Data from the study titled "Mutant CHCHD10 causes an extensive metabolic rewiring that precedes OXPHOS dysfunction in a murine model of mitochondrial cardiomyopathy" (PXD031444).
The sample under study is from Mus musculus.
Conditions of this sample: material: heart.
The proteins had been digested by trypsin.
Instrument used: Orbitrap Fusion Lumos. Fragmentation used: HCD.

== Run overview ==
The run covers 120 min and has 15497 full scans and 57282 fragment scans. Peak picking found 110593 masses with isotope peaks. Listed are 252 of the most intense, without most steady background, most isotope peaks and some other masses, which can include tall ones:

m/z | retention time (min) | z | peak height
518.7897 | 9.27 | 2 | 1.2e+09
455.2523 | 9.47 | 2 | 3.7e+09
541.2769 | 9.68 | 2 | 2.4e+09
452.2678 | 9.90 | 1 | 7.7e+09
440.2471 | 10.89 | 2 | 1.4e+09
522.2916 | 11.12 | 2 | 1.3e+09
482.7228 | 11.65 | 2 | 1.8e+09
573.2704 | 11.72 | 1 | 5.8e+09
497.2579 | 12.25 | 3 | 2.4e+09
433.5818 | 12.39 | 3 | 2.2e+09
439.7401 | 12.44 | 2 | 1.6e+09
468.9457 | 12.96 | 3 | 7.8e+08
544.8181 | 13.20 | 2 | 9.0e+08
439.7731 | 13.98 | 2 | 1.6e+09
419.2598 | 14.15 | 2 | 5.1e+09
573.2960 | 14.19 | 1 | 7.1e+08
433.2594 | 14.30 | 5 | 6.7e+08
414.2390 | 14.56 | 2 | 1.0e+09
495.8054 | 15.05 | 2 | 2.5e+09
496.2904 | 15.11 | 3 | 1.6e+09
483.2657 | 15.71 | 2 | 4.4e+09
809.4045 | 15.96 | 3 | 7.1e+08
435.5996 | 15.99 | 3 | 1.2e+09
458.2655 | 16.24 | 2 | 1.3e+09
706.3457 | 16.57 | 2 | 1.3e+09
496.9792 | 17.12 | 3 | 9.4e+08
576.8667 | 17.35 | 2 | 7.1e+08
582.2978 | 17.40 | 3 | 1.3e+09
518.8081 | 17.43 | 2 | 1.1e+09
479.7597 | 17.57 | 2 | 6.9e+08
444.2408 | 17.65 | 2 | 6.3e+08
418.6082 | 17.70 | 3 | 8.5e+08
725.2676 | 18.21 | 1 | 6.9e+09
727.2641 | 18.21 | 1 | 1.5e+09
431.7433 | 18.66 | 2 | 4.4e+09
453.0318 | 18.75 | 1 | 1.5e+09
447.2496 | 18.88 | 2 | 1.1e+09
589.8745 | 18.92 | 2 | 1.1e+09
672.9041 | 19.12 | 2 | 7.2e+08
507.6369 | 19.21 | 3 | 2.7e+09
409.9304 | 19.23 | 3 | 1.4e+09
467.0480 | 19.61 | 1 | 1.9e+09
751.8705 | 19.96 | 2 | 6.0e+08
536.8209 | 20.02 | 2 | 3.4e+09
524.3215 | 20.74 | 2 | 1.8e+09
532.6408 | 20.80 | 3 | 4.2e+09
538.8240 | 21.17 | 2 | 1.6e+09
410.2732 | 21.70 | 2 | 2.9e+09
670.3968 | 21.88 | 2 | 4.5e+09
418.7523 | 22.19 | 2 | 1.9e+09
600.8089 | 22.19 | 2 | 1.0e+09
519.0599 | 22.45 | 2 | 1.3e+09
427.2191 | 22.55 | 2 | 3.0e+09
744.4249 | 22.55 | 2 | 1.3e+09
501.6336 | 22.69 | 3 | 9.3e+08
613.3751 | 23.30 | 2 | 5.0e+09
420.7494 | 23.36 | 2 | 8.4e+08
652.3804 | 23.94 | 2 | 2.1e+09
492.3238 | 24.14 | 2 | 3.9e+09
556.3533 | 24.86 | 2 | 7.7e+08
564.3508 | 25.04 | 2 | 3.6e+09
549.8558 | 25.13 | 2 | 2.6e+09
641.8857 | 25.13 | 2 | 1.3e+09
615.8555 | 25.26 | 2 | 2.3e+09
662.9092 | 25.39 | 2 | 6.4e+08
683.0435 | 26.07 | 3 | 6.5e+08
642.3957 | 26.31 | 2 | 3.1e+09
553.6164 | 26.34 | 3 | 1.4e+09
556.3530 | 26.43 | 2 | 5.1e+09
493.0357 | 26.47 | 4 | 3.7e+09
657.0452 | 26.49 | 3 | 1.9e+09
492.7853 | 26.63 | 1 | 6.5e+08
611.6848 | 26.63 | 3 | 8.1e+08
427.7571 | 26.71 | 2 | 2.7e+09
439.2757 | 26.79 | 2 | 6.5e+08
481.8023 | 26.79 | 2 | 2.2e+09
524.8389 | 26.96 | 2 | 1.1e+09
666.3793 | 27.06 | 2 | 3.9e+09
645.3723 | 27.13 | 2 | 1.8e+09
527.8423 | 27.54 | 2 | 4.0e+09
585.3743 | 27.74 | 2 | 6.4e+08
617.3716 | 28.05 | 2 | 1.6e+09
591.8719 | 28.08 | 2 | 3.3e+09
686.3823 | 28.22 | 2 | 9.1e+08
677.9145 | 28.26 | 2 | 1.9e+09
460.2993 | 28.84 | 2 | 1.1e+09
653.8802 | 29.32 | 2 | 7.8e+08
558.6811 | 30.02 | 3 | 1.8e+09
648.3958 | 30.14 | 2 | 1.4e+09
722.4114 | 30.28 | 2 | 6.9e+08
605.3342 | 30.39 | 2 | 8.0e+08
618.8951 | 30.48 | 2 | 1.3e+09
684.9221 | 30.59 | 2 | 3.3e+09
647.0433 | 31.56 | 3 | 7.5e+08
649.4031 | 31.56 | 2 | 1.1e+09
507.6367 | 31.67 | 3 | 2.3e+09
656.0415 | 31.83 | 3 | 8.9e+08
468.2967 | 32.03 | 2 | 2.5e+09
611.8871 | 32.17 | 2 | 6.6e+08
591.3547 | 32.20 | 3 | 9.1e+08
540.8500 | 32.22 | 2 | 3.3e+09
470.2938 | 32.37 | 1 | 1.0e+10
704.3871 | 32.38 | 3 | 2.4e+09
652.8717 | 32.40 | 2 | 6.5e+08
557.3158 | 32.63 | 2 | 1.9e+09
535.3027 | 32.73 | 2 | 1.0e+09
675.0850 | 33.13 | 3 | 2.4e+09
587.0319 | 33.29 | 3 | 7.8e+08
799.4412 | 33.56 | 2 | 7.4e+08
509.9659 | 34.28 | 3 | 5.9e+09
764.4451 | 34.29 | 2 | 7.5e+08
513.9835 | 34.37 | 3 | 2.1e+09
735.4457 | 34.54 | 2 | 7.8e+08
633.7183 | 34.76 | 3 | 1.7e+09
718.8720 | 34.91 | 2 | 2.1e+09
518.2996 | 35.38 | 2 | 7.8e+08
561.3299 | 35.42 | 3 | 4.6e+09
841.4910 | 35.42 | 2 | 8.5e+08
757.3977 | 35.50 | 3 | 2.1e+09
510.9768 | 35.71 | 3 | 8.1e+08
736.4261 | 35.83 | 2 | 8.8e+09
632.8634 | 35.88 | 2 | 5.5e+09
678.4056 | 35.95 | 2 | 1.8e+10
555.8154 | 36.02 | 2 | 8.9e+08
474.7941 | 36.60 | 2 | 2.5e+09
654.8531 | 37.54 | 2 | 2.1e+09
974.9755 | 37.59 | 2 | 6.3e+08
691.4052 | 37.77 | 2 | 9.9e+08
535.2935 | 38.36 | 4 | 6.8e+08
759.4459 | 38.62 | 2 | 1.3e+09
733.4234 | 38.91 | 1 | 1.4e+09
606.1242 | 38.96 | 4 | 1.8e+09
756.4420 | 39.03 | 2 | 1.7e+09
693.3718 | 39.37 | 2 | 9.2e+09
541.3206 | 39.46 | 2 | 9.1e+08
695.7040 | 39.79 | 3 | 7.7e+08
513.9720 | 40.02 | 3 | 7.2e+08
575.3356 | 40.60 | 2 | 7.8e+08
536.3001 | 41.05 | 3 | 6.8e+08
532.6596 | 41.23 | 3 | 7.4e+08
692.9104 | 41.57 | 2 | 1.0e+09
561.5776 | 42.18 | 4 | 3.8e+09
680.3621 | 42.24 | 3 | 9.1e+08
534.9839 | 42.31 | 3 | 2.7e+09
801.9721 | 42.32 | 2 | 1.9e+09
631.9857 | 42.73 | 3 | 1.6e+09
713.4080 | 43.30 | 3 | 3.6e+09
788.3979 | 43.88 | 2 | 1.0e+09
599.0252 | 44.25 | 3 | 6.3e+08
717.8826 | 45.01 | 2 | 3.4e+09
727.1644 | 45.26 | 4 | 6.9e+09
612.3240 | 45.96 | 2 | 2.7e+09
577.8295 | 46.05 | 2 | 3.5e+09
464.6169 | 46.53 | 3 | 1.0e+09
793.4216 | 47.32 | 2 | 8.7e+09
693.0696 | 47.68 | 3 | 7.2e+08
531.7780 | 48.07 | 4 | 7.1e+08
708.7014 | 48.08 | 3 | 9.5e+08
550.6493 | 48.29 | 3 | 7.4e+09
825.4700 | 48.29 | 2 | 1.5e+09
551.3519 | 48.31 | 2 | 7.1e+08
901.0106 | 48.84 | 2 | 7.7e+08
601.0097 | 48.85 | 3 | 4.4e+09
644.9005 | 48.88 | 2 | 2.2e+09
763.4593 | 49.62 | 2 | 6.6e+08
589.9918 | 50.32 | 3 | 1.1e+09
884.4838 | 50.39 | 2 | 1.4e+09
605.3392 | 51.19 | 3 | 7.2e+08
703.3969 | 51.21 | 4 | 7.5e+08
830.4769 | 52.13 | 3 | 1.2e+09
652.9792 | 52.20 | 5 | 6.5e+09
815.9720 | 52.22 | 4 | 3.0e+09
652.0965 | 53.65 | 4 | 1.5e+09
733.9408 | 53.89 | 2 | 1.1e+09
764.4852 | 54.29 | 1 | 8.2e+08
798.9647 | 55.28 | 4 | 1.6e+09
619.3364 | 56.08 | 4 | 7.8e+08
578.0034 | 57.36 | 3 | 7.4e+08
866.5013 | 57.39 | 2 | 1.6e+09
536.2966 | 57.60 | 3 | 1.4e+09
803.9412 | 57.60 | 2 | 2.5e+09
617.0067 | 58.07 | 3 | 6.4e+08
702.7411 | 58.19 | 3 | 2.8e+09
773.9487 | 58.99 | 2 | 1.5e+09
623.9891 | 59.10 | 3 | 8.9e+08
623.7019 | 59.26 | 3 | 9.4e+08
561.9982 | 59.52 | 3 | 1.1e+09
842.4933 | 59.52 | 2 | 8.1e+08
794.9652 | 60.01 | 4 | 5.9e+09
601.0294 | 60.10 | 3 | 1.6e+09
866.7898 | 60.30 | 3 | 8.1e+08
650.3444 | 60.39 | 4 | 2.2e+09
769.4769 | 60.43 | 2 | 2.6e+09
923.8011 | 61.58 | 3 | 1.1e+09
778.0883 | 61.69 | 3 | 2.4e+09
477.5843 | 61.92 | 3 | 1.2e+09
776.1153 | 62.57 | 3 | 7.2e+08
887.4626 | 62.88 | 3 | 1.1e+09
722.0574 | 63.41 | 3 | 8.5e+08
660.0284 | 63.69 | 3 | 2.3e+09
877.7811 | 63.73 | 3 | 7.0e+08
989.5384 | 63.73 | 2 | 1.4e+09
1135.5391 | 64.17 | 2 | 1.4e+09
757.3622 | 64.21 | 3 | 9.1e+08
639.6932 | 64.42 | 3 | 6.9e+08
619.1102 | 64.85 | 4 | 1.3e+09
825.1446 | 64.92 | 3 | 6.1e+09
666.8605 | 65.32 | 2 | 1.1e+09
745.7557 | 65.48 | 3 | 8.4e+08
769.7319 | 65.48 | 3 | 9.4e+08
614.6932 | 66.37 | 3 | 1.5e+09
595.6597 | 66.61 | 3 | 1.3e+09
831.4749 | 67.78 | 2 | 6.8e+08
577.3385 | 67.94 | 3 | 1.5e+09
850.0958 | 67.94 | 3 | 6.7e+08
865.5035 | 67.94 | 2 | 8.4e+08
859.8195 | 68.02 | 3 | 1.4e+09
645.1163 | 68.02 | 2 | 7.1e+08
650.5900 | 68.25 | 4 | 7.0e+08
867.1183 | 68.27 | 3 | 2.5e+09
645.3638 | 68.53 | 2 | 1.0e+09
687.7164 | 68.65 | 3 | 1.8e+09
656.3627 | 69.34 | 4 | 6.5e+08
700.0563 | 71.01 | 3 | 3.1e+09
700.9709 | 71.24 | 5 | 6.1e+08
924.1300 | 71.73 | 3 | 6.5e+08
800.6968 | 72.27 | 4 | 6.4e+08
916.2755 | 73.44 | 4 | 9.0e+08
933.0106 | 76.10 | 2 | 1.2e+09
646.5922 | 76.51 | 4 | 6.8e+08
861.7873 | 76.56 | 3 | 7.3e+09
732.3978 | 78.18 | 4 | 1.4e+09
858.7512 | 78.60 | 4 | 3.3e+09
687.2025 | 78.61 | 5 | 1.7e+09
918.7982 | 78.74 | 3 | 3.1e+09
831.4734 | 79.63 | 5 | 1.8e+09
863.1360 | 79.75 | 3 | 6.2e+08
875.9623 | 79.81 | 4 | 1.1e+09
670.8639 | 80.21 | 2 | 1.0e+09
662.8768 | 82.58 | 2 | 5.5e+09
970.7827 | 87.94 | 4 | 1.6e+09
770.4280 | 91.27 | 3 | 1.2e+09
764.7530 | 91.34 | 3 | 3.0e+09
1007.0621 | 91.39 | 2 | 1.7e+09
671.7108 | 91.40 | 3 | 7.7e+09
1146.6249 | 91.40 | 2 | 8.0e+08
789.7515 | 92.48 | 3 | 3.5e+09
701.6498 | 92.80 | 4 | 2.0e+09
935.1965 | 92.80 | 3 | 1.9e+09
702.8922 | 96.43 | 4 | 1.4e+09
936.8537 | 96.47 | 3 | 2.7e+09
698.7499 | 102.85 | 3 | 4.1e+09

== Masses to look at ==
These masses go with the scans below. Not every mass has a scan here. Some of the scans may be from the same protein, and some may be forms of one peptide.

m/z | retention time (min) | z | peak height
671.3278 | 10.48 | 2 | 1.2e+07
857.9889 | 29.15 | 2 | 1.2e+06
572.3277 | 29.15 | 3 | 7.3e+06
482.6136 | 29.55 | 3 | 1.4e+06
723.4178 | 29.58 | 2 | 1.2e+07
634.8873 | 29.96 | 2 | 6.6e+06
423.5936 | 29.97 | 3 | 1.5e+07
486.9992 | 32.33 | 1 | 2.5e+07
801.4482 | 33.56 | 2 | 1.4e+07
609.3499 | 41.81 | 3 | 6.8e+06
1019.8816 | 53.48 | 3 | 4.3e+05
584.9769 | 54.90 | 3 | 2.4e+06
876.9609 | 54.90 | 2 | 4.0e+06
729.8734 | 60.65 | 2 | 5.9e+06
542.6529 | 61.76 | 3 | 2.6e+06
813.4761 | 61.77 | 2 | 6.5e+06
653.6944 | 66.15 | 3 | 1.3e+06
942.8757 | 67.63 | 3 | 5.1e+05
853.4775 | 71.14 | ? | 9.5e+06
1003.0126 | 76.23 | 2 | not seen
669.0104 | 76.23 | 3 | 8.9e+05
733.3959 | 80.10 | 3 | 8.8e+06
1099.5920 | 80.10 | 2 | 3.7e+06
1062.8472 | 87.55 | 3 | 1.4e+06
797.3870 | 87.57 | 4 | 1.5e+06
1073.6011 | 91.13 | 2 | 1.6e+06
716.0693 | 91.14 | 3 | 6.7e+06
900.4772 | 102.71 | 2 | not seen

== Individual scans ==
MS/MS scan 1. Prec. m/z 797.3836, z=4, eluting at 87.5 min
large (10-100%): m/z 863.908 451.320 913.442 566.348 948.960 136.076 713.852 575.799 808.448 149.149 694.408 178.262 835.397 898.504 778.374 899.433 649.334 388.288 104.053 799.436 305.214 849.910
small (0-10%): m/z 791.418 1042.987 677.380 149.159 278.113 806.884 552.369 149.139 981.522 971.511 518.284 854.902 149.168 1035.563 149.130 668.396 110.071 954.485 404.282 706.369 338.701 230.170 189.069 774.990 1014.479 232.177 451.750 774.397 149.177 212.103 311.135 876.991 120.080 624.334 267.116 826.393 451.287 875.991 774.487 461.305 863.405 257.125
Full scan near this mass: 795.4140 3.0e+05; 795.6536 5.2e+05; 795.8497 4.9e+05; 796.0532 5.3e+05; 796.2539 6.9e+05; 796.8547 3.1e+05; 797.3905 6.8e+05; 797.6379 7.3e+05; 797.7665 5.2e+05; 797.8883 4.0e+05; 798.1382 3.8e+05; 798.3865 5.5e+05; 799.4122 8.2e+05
Top candidate: (+304.21)-VTYMVHDFEEGGGVAMGMYNQDK(+304.21)
P(correct): 0.99
From: Isocitrate dehydrogenase [NADP] cytoplasmic (Idh1, O88844)
Peak labels:
- 451.320: y1 +K(+304.21)
- 566.348: y2 +D
- 694.408: y3 +Q
- 808.448: y4 +N
- 971.511: y5 +Y
- 404.282: b1 +(+304.21)-V
- 668.396: b3 +TY
- 799.436: b4 +M
- 898.504: b5 +V
- 1035.563: b6 +H
- 518.284: b6 2+
- 575.799: b7 2+ +D
- 649.334: b8 2+ +F
- 713.852: b9 2+ +E
- 778.374: b10 2+ +E
- 806.884: b11 2+ +G
- 835.397: b12 2+ +G
- 863.908: b13 2+ +G
- 913.442: b14 2+ +V
- 948.960: b15 2+ +A
- 1014.479: b16 2+ +M
- 1042.987: b17 2+ +G
- 677.380: y3-NH3
- 338.701: y3-H2O 2+
- 791.418: y4-NH3
- 954.485: y5-NH3
- 826.393: b12-H2O 2+
- 854.902: b13-H2O 2+
- 189.069: internal MG
- 278.113: internal YN
- 104.053: immonium M
- 110.071: immonium H
- 120.080: immonium F
- 136.076: immonium Y
- 305.214: tag ion

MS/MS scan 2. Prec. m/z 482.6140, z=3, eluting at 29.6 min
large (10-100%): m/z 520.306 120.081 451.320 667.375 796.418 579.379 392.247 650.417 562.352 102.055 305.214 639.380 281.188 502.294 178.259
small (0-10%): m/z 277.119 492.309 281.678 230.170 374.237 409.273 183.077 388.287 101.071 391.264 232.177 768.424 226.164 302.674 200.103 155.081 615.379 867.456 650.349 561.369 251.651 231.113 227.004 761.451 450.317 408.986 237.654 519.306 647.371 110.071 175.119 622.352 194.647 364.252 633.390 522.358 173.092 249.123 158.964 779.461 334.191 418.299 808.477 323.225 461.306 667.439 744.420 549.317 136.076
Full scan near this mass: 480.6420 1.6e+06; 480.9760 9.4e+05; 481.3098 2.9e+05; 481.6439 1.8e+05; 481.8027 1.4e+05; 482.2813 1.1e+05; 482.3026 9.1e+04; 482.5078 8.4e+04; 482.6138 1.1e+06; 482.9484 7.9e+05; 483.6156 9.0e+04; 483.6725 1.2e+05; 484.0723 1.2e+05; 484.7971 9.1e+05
Top candidate: (+304.21)-SQFEAQK(+304.21)
P(correct): 0.99
From: Isocitrate dehydrogenase [NADP] cytoplasmic (Idh1, O88844)
Peak labels:
- 451.320: y1 +K(+304.21)
- 226.164: y1 2+
- 579.379: y2 +Q
- 650.417: y3 +A
- 779.461: y4 +E
- 392.247: b1 +(+304.21)-S
- 520.306: b2 +Q
- 667.375: b3 +F
- 796.418: b4 +E
- 867.456: b5 +A
- 561.369: y2-H2O
- 562.352: y2-NH3
- 281.678: y2-NH3 2+
- 633.390: y3-NH3
- 761.451: y4-H2O
- 502.294: b2-H2O
- 650.349: b3-NH3
- 364.252: a1
- 492.309: a2
- 639.380: a3
- 768.424: a4
- 200.103: internal AQ
- 249.123: internal FE-CO
- 277.119: internal FE
- 101.071: immonium Q
- 102.055: immonium E
- 120.081: immonium F
- 305.214: tag ion

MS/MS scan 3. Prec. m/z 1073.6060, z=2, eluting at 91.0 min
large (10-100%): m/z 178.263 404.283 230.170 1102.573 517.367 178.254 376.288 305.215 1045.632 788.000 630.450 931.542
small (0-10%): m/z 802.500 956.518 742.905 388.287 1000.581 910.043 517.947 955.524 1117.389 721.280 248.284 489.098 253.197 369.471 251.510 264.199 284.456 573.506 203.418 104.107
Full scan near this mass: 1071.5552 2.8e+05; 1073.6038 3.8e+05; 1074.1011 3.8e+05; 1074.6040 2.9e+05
Top candidate: (+304.21)-VILGDELPK(+304.21)FYDE
P(correct): 0.99
From: Proteasome subunit beta type-9 (Psmb9, P28076)
Peak labels:
- 1102.573: y6
- 404.283: b1 +(+304.21)-V
- 517.367: b2 +I
- 630.450: b3 +L
- 802.500: b5 +GD
- 931.542: b6 +E
- 376.288: a1
- 955.524: internal PK(+304.21)FYD
- 305.215: tag ion

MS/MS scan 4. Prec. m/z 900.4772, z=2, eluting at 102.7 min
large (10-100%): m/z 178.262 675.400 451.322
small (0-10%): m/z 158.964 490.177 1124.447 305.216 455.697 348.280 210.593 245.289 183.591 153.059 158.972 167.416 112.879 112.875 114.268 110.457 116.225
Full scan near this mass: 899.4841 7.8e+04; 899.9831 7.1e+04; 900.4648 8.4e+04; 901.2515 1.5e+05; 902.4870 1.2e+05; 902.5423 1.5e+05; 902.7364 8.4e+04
Top candidate: unassigned

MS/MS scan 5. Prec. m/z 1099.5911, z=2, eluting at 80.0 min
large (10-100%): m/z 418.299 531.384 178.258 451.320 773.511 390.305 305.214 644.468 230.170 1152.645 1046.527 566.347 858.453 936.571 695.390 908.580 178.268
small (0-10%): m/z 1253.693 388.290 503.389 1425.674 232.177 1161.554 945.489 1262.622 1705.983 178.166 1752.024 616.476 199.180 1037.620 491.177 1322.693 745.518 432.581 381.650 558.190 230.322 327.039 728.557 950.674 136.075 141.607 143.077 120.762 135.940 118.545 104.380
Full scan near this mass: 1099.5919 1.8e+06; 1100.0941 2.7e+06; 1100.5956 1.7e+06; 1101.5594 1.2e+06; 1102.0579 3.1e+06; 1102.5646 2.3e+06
Top candidate: (+304.21)-LLLEYTDTSYEDK(+304.21)
P(correct): 0.99
From: Glutathione S-transferase Mu 2 (Gstm2, P15626)
Peak labels:
- 451.320: y1 +K(+304.21)
- 566.347: y2 +D
- 695.390: y3 +E
- 858.453: y4 +Y
- 945.489: y5 +S
- 1046.527: y6 +T
- 1161.554: y7 +D
- 1425.674: y9 +YT
- 418.299: b1 +(+304.21)-L
- 531.384: b2 +L
- 644.468: b3 +L
- 773.511: b4 +E
- 936.571: b5 +Y
- 1037.620: b6 +T
- 1152.645: b7 +D
- 1253.693: b8 +T
- 390.305: a1
- 503.389: a2
- 616.476: a3
- 745.518: a4
- 908.580: a5
- 136.075: immonium Y
- 305.214: tag ion

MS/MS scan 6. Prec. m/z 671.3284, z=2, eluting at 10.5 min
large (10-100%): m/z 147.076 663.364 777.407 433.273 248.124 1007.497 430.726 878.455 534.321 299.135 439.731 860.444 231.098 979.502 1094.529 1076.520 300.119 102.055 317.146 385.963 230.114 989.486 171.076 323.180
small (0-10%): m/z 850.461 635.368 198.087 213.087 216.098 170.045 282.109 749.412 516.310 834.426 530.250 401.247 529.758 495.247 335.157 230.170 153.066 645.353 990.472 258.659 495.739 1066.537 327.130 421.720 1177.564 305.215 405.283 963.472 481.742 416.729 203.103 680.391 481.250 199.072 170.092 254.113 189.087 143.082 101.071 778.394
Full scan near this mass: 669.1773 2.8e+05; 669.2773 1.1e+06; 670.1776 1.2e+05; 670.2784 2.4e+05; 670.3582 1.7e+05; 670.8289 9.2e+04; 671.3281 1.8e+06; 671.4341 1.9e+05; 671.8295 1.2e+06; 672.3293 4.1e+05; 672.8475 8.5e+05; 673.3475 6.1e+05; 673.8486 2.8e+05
Top candidate: (+304.21)-QTENTESTQ
P(correct): 0.99
From: Large ribosomal subunit protein mL39 (Mrpl39, Q9JKF7)
Peak labels:
- 147.076: y1 +Q
- 248.124: y2 +T
- 335.157: y3 +S
- 433.273: b1 +(+304.21)-Q
- 534.321: b2 +T
- 663.364: b3 +E
- 777.407: b4 +N
- 878.455: b5 +T
- 1007.497: b6 +E
- 1094.529: b7 +S
- 230.114: y2-H2O
- 231.098: y2-NH3
- 317.146: y3-H2O
- 516.310: b2-H2O
- 645.353: b3-H2O
- 860.444: b5-H2O
- 989.486: b6-H2O
- 990.472: b6-NH3
- 1076.520: b7-H2O
- 1177.564: b8-H2O
- 405.283: a1
- 635.368: a3
- 749.412: a4
- 850.461: a5
- 979.502: a6
- 1066.537: a7
- 171.076: internal ST-H2O
- 189.087: internal ST
- 198.087: internal NT-H2O
- 216.098: internal NT
- 101.071: immonium Q
- 102.055: immonium E
- 305.215: tag ion

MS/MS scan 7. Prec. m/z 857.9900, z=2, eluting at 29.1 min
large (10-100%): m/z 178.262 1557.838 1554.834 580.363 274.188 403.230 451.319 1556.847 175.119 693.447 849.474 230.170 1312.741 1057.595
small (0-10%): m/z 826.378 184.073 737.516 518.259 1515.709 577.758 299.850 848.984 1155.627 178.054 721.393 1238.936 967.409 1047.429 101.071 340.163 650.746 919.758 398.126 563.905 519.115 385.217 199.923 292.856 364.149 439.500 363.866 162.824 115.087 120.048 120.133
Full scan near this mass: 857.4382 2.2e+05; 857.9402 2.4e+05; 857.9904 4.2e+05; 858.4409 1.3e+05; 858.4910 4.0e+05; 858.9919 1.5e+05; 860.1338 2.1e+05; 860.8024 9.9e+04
Top candidate: (+304.21)-K(+304.21)MVTEDEVR
P(correct): 0.99
From: Large ribosomal subunit protein mL39 (Mrpl39, Q9JKF7)
Peak labels:
- 175.119: y1 +R
- 274.188: y2 +V
- 403.230: y3 +E
- 518.259: y4 +D
- 737.516: b1 +(+304.21)-K(+304.21)
- 1312.741: b6
- 721.393: b7 2+ +E
- 385.217: y3-H2O
- 848.984: precursor-H2O 2+
- 849.474: precursor-NH3 2+

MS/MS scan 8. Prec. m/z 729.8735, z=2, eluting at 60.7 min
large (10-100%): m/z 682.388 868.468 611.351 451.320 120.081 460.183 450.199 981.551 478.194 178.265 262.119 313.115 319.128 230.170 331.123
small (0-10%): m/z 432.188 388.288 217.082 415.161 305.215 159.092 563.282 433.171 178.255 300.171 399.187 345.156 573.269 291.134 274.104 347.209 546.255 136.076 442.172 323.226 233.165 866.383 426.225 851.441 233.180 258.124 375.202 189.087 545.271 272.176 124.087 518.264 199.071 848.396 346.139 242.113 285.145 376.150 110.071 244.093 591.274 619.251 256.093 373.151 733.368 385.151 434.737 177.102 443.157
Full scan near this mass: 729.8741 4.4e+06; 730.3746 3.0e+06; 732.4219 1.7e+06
Top candidate: SEGGFIWAC(+57.02)K(+304.21)
P(correct): 0.99
From: Isocitrate dehydrogenase [NADP] cytoplasmic (Idh1, O88844)
Peak labels:
- 451.320: y1 +K(+304.21)
- 611.351: y2 +C(+57.02)
- 682.388: y3 +A
- 868.468: y4 +W
- 981.551: y5 +I
- 217.082: b2 +SE
- 274.104: b3 +G
- 331.123: b4 +G
- 478.194: b5 +F
- 591.274: b6 +I
- 848.396: b8 +WA
- 851.441: y4-NH3
- 199.071: b2-H2O
- 256.093: b3-H2O
- 313.115: b4-H2O
- 460.183: b5-H2O
- 573.269: b6-H2O
- 189.087: a2
- 450.199: a5
- 563.282: a6
- 244.093: internal EGG
- 258.124: internal WA
- 262.119: internal GGF
- 272.176: internal IW-CO
- 300.171: internal IW
- 375.202: internal GGFI
- 120.081: immonium F
- 159.092: immonium W
- 305.215: tag ion

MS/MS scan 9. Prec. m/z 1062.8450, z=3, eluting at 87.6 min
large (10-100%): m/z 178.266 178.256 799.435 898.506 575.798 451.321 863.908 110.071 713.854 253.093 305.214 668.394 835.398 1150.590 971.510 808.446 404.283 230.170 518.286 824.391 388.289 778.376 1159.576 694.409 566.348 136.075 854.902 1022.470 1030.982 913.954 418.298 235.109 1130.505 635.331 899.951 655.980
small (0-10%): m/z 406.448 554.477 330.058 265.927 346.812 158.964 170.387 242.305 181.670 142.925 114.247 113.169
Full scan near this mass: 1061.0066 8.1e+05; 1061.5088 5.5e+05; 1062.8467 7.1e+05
The same neutral mass as scan 1, in a different charge state and at about the same time. Recurring here: scan 1's b10 2+, b12 2+, b13 2+, y1, y2, y3, y4 and y5.
Top candidate: (+304.21)-VTYMVHDFEEGGGVAMGMYNQDK(+304.21)
P(correct): 0.99
From: Isocitrate dehydrogenase [NADP] cytoplasmic (Idh1, O88844)
Peak labels:
- 451.321: y1 +K(+304.21)
- 566.348: y2 +D
- 694.409: y3 +Q
- 808.446: y4 +N
- 971.510: y5 +Y
- 1159.576: y7 +GM
- 404.283: b1 +(+304.21)-V
- 668.394: b3 +TY
- 799.435: b4 +M
- 898.506: b5 +V
- 518.286: b6 2+ +H
- 1150.590: b7 +D
- 575.798: b7 2+
- 713.854: b9 2+ +FE
- 778.376: b10 2+ +E
- 835.398: b12 2+ +GG
- 863.908: b13 2+ +G
- 854.902: b13-H2O 2+
- 253.093: internal HD
- 110.071: immonium H
- 136.075: immonium Y
- 305.214: tag ion

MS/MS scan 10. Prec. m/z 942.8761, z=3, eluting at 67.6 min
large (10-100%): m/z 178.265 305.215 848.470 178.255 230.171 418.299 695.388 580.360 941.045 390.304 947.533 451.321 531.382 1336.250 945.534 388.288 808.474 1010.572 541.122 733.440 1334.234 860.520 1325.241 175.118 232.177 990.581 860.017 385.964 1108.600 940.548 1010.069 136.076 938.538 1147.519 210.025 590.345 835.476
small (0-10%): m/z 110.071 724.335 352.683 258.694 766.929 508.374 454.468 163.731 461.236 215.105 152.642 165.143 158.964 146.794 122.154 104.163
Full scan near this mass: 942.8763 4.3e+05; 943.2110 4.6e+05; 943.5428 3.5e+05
Top candidate: (+304.21)-ILSDDVPIK(+304.21)EYHIDEK(+304.21)
P(correct): 0.99
From: UV excision repair protein RAD23 homolog A (Rad23a, P54726)
Peak labels:
- 451.321: y1 +K(+304.21)
- 580.360: y2 +E
- 695.388: y3 +D
- 808.474: y4 +I
- 945.534: y5 +H
- 1108.600: y6 +Y
- 835.476: y8 2+ +K(+304.21)E
- 940.548: y10 2+ +PI
- 418.299: b1 +(+304.21)-I
- 531.382: b2 +L
- 733.440: b4 +SD
- 848.470: b5 +D
- 947.533: b6 +V
- 860.017: b10 2+
- 1010.069: b12 2+ +YH
- 390.304: a1
- 215.105: internal DV
- 110.071: immonium H
- 136.076: immonium Y
- 305.215: tag ion
- 860.520: b10 2+ iso1
- 1010.572: b12 2+ iso1

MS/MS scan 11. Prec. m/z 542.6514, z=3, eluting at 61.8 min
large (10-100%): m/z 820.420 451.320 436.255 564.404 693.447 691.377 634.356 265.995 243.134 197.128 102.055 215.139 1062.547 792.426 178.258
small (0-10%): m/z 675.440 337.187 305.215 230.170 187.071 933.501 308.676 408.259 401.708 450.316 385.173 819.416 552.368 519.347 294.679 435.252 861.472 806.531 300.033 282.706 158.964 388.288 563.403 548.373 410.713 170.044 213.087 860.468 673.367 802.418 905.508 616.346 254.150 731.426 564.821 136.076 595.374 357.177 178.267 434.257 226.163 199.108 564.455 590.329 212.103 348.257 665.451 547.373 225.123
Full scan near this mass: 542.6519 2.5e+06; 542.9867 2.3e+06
Top candidate: (+304.21)-MPTGEIEIK(+304.21)
P(correct): 0.99
From: Aspartate--tRNA ligase, mitochondrial (Dars2, Q8BIP0)
Peak labels:
- 451.320: y1 +K(+304.21)
- 226.163: y1 2+
- 564.404: y2 +I
- 282.706: y2 2+
- 693.447: y3 +E
- 806.531: y4 +I
- 436.255: b1 +(+304.21)-M
- 634.356: b3 +PT
- 691.377: b4 +G
- 820.420: b5 +E
- 933.501: b6 +I
- 1062.547: b7 +E
- 547.373: y2-NH3
- 675.440: y3-H2O
- 616.346: b3-H2O
- 673.367: b4-H2O
- 408.259: a1
- 792.426: a5
- 905.508: a6
- 187.071: internal GE
- 199.108: internal PT
- 215.139: internal EI-CO
- 225.123: internal EI-H2O
- 243.134: internal EI
- 385.173: internal PTGE
- 102.055: immonium E
- 305.215: tag ion

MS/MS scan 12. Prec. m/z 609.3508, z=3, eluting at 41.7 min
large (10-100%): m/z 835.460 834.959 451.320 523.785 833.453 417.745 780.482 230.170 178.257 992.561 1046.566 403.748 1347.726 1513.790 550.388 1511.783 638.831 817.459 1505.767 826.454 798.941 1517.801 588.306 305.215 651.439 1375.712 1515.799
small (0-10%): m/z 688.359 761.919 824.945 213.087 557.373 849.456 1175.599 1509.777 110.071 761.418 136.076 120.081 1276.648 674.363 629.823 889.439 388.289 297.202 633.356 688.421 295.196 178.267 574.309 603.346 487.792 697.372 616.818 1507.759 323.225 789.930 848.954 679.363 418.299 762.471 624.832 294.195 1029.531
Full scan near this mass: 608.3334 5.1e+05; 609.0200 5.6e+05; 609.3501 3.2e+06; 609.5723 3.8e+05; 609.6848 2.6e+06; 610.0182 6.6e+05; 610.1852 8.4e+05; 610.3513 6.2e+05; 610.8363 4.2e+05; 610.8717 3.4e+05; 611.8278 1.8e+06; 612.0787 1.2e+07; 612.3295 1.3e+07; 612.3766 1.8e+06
Top candidate: (+304.21)-IRMEPDETVK(+304.21)
P(correct): 0.99
From: UV excision repair protein RAD23 homolog A (Rad23a, P54726)
Peak labels:
- 451.320: y1 +K(+304.21)
- 550.388: y2 +V
- 651.439: y3 +T
- 780.482: y4 +E
- 992.561: y6 +PD
- 418.299: b1 +(+304.21)-I
- 417.745: b4 2+ +RME
- 1046.566: b6 +PD
- 523.785: b6 2+
- 1175.599: b7 +E
- 588.306: b7 2+
- 1276.648: b8 +T
- 638.831: b8 2+
- 1375.712: b9 +V
- 688.359: b9 2+
- 762.471: y4-H2O
- 557.373: b2-NH3
- 688.421: b3-NH3
- 817.459: b4-NH3
- 1029.531: b6-NH3
- 629.823: b8-H2O 2+
- 679.363: b9-H2O 2+
- 1347.726: a9
- 603.346: precursor-H2O 3+
- 305.215: tag ion

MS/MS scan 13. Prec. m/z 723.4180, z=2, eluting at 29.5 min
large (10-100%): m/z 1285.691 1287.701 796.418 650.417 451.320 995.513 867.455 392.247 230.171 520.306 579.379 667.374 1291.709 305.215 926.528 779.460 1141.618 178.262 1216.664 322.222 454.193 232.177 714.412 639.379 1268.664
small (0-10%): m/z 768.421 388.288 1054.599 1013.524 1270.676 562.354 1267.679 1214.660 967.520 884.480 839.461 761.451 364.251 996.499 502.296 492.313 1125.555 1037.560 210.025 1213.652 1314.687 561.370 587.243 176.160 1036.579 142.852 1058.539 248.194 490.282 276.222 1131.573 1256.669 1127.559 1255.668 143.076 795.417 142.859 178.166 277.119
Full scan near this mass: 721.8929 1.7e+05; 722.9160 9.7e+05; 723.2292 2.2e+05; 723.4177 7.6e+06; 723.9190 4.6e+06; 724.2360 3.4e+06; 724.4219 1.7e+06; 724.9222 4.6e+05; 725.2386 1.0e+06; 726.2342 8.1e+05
The same neutral mass as scan 2, in a different charge state and at about the same time. Recurring here: that scan's b2, b3, b4, b5, y1, y2, y3 and y4.
Top candidate: (+304.21)-SQFEAQK(+304.21)
P(correct): 0.99
From: Isocitrate dehydrogenase [NADP] cytoplasmic (Idh1, O88844)
Peak labels:
- 451.320: y1 +K(+304.21)
- 579.379: y2 +Q
- 650.417: y3 +A
- 779.460: y4 +E
- 926.528: y5 +F
- 392.247: b1 +(+304.21)-S
- 520.306: b2 +Q
- 667.374: b3 +F
- 796.418: b4 +E
- 867.455: b5 +A
- 995.513: b6 +Q
- 561.370: y2-H2O
- 562.354: y2-NH3
- 761.451: y4-H2O
- 1036.579: y6-H2O
- 1037.560: y6-NH3
- 502.296: b2-H2O
- 364.251: a1
- 492.313: a2
- 639.379: a3
- 768.421: a4
- 839.461: a5
- 967.520: a6
- 714.412: precursor-H2O 2+
- 277.119: internal FE
- 305.215: tag ion

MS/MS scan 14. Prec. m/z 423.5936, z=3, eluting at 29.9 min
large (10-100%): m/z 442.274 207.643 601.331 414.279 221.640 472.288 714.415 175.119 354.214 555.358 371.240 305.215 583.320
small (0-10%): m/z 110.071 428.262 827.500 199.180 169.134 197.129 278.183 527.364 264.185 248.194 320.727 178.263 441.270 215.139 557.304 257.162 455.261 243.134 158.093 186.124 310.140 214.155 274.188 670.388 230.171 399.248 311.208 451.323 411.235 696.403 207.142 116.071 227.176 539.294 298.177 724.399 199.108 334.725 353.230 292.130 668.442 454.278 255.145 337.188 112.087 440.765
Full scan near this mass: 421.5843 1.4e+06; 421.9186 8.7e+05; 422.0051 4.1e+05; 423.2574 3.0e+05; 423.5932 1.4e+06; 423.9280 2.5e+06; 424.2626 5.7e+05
Top candidate: (+304.21)-HLIETPVR
P(correct): 0.99
From: Heat shock protein beta-3 (Hspb3, Q9QZ57)
Peak labels:
- 175.119: y1 +R
- 274.188: y2 +V
- 371.240: y3 +P
- 186.124: y3 2+
- 472.288: y4 +T
- 601.331: y5 +E
- 714.415: y6 +I
- 827.500: y7 +L
- 442.274: b1 +(+304.21)-H
- 221.640: b1 2+
- 555.358: b2 +L
- 278.183: b2 2+
- 668.442: b3 +I
- 334.725: b3 2+
- 399.248: b4 2+ +E
- 158.093: y1-NH3
- 257.162: y2-NH3
- 353.230: y3-H2O
- 354.214: y3-NH3
- 454.278: y4-H2O
- 455.261: y4-NH3
- 583.320: y5-H2O
- 696.403: y6-H2O
- 440.765: b5-H2O 2+
- 414.279: a1
- 527.364: a2
- 169.134: internal PV-CO
- 197.129: internal PV
- 199.108: internal TP
- 199.180: internal LI-CO
- 215.139: internal IE-CO
- 227.176: internal LI
- 243.134: internal IE
- 298.177: internal TPV
- 110.071: immonium H
- 112.087: immonium R-NH3
- 305.215: tag ion

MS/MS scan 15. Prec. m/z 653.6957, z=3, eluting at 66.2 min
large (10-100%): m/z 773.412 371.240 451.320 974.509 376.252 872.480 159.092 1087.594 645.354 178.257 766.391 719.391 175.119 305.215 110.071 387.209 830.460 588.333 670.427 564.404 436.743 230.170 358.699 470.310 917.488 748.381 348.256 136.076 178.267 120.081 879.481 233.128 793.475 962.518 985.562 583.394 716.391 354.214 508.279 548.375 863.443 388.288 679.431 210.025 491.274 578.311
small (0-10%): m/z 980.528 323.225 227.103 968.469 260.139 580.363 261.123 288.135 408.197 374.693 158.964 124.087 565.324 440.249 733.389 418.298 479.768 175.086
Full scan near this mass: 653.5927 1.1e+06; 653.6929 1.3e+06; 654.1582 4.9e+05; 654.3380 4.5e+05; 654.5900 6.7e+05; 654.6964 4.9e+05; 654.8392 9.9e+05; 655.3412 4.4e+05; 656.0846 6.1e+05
Top candidate: (+304.21)-APN(+0.98)GAGVLGSC(+57.02)SLVPVR
P(correct): 0.98
From: Protein 4.2 (Epb42, P49222)
Peak labels:
- 175.119: y1 +R
- 371.240: y3 +PV
- 470.310: y4 +V
- 583.394: y5 +L
- 670.427: y6 +S
- 830.460: y7 +C(+57.02)
- 917.488: y8 +S
- 974.509: y9 +G
- 1087.594: y10 +L
- 376.252: b1 +(+304.21)-A
- 588.333: b3 +PN(+0.98)
- 645.354: b4 +G
- 716.391: b5 +A
- 773.412: b6 +G
- 872.480: b7 +V
- 985.562: b8 +L
- 354.214: y3-NH3
- 348.256: a1
- 305.215: tag ion

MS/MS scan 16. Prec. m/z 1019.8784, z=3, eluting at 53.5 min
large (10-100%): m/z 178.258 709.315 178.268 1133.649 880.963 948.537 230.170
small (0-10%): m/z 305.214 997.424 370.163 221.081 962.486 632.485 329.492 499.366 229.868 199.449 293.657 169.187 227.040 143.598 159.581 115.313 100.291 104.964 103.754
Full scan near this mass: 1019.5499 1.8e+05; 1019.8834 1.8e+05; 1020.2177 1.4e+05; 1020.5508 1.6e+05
Top candidate: (+304.21)-C(+57.02)EDITQNYK(+304.21)YPAGSLQEK(+304.21) picked at isotope +1
P(correct): 0.60
From: Protein 4.2 (Epb42, P49222), if the peptide is right
Peak labels:
- 1133.649: y8
- 709.315: b3 +(+304.21)-C(+57.02)ED
- 880.963: b9 2+
- 962.486: b10 2+ +Y
- 948.537: y6-NH3
- 305.214: tag ion

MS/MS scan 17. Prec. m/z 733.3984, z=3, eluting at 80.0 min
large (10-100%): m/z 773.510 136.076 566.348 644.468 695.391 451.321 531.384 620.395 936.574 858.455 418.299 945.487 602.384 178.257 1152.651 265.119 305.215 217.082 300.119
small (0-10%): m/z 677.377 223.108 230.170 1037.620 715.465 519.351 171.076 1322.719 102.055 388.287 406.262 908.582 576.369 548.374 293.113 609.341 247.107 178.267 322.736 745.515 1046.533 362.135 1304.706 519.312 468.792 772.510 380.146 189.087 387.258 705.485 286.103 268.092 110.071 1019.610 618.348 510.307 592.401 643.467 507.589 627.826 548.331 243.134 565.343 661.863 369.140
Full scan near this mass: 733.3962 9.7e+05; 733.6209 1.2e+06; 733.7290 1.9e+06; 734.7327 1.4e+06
The same neutral mass as scan 5, at another charge and at about the same time. Shared peaks include scan 5's b6, b7, y1, y2, y3, y4, y5 and y6.
Top candidate: (+304.21)-LLLEYTDTSYEDK(+304.21)
P(correct): 0.99
From: Glutathione S-transferase Mu 2 (Gstm2, P15626)
Peak labels:
- 451.321: y1 +K(+304.21)
- 566.348: y2 +D
- 695.391: y3 +E
- 858.455: y4 +Y
- 945.487: y5 +S
- 1046.533: y6 +T
- 418.299: b1 +(+304.21)-L
- 531.384: b2 +L
- 644.468: b3 +L
- 773.510: b4 +E
- 936.574: b5 +Y
- 1037.620: b6 +T
- 1152.651: b7 +D
- 548.331: y2-H2O
- 677.377: y3-H2O
- 1019.610: b6-H2O
- 1322.719: b9-H2O
- 745.515: a4
- 908.582: a5
- 171.076: internal TS-H2O
- 189.087: internal TS
- 217.082: internal TD
- 243.134: internal LE
- 247.107: internal YT-H2O
- 265.119: internal YT
- 293.113: internal EY
- 362.135: internal YTD-H2O
- 380.146: internal YTD
- 102.055: immonium E
- 136.076: immonium Y
- 305.215: tag ion

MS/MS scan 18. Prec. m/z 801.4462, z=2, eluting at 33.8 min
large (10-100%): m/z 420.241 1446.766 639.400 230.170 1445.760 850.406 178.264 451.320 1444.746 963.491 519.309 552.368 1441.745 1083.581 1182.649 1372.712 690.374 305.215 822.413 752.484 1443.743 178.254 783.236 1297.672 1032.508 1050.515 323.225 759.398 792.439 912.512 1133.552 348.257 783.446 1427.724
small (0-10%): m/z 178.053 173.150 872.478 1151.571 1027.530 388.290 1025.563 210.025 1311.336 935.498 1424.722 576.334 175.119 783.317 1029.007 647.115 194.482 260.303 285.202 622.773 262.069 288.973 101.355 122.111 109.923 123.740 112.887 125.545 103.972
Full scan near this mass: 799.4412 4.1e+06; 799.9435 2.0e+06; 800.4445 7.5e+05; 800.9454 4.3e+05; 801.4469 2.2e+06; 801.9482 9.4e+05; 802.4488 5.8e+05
Top candidate: (+304.21)-DVGNC(+57.02)ISTK(+304.21)
P(correct): 0.99
From: Protein 4.2 (Epb42, P49222)
Peak labels:
- 451.320: y1 +K(+304.21)
- 552.368: y2 +T
- 639.400: y3 +S
- 752.484: y4 +I
- 912.512: y5 +C(+57.02)
- 1083.581: y7 +GN
- 1182.649: y8 +V
- 420.241: b1 +(+304.21)-D
- 519.309: b2 +V
- 576.334: b3 +G
- 690.374: b4 +N
- 850.406: b5 +C(+57.02)
- 963.491: b6 +I
- 1050.515: b7 +S
- 1151.571: b8 +T
- 1032.508: b7-H2O
- 1133.552: b8-H2O
- 822.413: a5
- 935.498: a6
- 792.439: precursor-H2O 2+
- 305.215: tag ion

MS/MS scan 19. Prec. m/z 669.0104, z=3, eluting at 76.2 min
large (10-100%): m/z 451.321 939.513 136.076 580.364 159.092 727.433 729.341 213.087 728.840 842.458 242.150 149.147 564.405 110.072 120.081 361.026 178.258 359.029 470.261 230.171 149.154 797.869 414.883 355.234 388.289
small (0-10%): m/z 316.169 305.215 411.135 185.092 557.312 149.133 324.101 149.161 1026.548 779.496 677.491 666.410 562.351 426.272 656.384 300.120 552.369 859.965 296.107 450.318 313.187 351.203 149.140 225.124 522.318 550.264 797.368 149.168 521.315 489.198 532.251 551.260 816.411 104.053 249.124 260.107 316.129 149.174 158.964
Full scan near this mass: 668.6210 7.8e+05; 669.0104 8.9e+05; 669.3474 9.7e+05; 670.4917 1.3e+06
Top candidate: IQLAMVC(+57.02)YSPDFEK(+304.21)
P(correct): 0.99
From: Glutathione S-transferase Mu 2 (Gstm2, P15626)
Peak labels:
- 451.321: y1 +K(+304.21)
- 580.364: y2 +E
- 727.433: y3 +F
- 842.458: y4 +D
- 939.513: y5 +P
- 470.261: y5 2+
- 1026.548: y6 +S
- 242.150: b2 +IQ
- 355.234: b3 +L
- 426.272: b4 +A
- 557.312: b5 +M
- 656.384: b6 +V
- 816.411: b7 +C(+57.02)
- 562.351: y2-H2O
- 225.124: b2-NH3
- 185.092: internal SP
- 213.087: internal PD
- 260.107: internal VC(+57.02)
- 296.107: internal C(+57.02)Y-CO
- 300.120: internal SPD
- 313.187: internal QLA
- 316.169: internal LAM
- 324.101: internal C(+57.02)Y
- 411.135: internal C(+57.02)YS
- 489.198: internal PDFE
- 104.053: immonium M
- 120.081: immonium F
- 136.076: immonium Y
- 305.215: tag ion

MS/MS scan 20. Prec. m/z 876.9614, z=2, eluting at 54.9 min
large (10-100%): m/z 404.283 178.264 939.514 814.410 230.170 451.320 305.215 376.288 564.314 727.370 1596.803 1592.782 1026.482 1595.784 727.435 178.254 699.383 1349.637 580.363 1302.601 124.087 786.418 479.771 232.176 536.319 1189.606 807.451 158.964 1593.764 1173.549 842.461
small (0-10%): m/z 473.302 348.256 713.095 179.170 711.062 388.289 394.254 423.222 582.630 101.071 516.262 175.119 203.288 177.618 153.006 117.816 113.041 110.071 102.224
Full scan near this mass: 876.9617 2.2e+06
Compared with scan 19, this peptide measures about 252.10 Da lighter. Recurring here: scan 19's y1, y2, y3, y4 and y5. Shifted by that mass: scan 19's b6 to 404.283 (b1 here), b7 to 564.314 (b2 here).
Top candidate: (+304.21)-VC(+57.02)YSPDFEK(+304.21)
P(correct): 0.99
From: Glutathione S-transferase Mu 2 (Gstm2, P15626) (or a close relative)
Peak labels:
- 451.320: y1 +K(+304.21)
- 580.363: y2 +E
- 727.435: y3 +F
- 842.461: y4 +D
- 939.514: y5 +P
- 1189.606: y7 +YS
- 1349.637: y8 +C(+57.02)
- 404.283: b1 +(+304.21)-V
- 564.314: b2 +C(+57.02)
- 727.370: b3 +Y
- 814.410: b4 +S
- 1026.482: b6 +PD
- 1173.549: b7 +F
- 1302.601: b8 +E
- 376.288: a1
- 536.319: a2
- 699.383: a3
- 786.418: a4
- 305.215: tag ion

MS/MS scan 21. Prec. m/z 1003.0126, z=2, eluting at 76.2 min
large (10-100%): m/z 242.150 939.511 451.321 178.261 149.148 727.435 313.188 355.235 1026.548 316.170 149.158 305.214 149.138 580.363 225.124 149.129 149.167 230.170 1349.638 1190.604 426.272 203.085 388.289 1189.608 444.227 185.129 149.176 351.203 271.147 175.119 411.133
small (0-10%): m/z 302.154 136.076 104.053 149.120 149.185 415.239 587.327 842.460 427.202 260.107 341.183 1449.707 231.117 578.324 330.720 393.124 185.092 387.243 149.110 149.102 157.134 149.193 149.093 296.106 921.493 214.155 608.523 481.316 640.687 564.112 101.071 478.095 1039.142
Same neutral mass as scan 19, at another charge and at about the same time. Recurring here: that scan's b3, b4, y1, y2, y3, y4, y5 and y6.
Top candidate: IQLAMVC(+57.02)YSPDFEK(+304.21)
P(correct): 0.99
From: Glutathione S-transferase Mu 2 (Gstm2, P15626)
Peak labels:
- 451.321: y1 +K(+304.21)
- 580.363: y2 +E
- 727.435: y3 +F
- 842.460: y4 +D
- 939.511: y5 +P
- 1026.548: y6 +S
- 1189.608: y7 +Y
- 1349.638: y8 +C(+57.02)
- 242.150: b2 +IQ
- 355.235: b3 +L
- 426.272: b4 +A
- 921.493: y5-H2O
- 225.124: b2-NH3
- 214.155: a2
- 157.134: internal LA-CO
- 185.092: internal SP
- 185.129: internal LA
- 203.085: internal AM
- 231.117: internal MV
- 260.107: internal VC(+57.02)
- 302.154: internal AMV
- 313.188: internal QLA
- 316.170: internal LAM
- 393.124: internal C(+57.02)YS-H2O
- 411.133: internal C(+57.02)YS
- 415.239: internal LAMV
- 444.227: internal QLAM
- 101.071: immonium Q
- 104.053: immonium M
- 136.076: immonium Y
- 305.214: tag ion
- 1190.604: y7 iso1

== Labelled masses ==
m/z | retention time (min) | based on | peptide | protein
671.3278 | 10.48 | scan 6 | (+304.21)-QTENTESTQ | Mrpl39
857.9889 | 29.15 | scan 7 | (+304.21)-K(+304.21)MVTEDEVR | Mrpl39
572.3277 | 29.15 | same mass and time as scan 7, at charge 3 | (+304.21)-K(+304.21)MVTEDEVR | Mrpl39
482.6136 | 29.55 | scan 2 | (+304.21)-SQFEAQK(+304.21) | Idh1
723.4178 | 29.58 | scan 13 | (+304.21)-SQFEAQK(+304.21) | Idh1
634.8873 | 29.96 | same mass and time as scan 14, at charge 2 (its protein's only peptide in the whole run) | (+304.21)-HLIETPVR | Hspb3 (rests on one peptide)
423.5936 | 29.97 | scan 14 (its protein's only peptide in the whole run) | (+304.21)-HLIETPVR | Hspb3 (rests on one peptide)
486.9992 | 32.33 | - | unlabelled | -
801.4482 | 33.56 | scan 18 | (+304.21)-DVGNC(+57.02)ISTK(+304.21) | Epb42
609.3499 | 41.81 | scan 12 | (+304.21)-IRMEPDETVK(+304.21) | Rad23a
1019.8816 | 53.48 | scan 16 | (+304.21)-C(+57.02)EDITQNYK(+304.21)YPAGSLQEK(+304.21) picked at isotope +1 (uncertain) | Epb42, if the peptide is right
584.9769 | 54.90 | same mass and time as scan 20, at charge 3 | (+304.21)-VC(+57.02)YSPDFEK(+304.21) | Gstm2 (or a close relative)
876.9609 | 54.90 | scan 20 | (+304.21)-VC(+57.02)YSPDFEK(+304.21) | Gstm2 (or a close relative)
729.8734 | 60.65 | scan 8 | SEGGFIWAC(+57.02)K(+304.21) | Idh1
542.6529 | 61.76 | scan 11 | (+304.21)-MPTGEIEIK(+304.21) | Dars2
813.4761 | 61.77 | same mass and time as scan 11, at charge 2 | (+304.21)-MPTGEIEIK(+304.21) | Dars2
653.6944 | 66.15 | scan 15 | (+304.21)-APN(+0.98)GAGVLGSC(+57.02)SLVPVR | Epb42
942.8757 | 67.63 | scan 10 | (+304.21)-ILSDDVPIK(+304.21)EYHIDEK(+304.21) | Rad23a
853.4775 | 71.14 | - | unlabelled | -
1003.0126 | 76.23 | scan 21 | IQLAMVC(+57.02)YSPDFEK(+304.21) | Gstm2
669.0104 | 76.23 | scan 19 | IQLAMVC(+57.02)YSPDFEK(+304.21) | Gstm2
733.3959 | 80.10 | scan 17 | (+304.21)-LLLEYTDTSYEDK(+304.21) | Gstm2
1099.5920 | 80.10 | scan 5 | (+304.21)-LLLEYTDTSYEDK(+304.21) | Gstm2
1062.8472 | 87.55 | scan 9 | (+304.21)-VTYMVHDFEEGGGVAMGMYNQDK(+304.21) | Idh1
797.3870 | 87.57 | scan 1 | (+304.21)-VTYMVHDFEEGGGVAMGMYNQDK(+304.21) | Idh1
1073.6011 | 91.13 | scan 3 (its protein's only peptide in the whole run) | (+304.21)-VILGDELPK(+304.21)FYDE | Psmb9 (rests on one peptide)
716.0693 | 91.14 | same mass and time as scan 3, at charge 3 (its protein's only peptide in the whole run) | (+304.21)-VILGDELPK(+304.21)FYDE | Psmb9 (rests on one peptide)
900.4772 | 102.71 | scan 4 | unlabelled | -

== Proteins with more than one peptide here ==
- Scans 1, 2, 8, 9 and 13: 3 peptides of Isocitrate dehydrogenase [NADP] cytoplasmic (Idh1, O88844). These scans cover residues 165-187, 237-243 and 261-270 of its 414 residues.
- Scans 5, 17, 19, 20 and 21: 3 peptides of Glutathione S-transferase Mu 2 (Gstm2, P15626). These scans cover residues 19-31 and 109-122 of its 218 residues. 1 of the peptides could also come from a close relative.
- Scans 6 and 7: 2 peptides of Large ribosomal subunit protein mL39 (Mrpl39, Q9JKF7). These scans cover residues 319-336 of its 336 residues.
- Scans 10 and 12: 2 peptides of UV excision repair protein RAD23 homolog A (Rad23a, P54726). These scans cover residues 17-26 and 54-69 of its 363 residues.
- Scans 15 and 18: 2 peptides of Protein 4.2 (Epb42, P49222). These scans cover residues 353-369 and 413-421 of its 691 residues. Scan 16 may belong here too.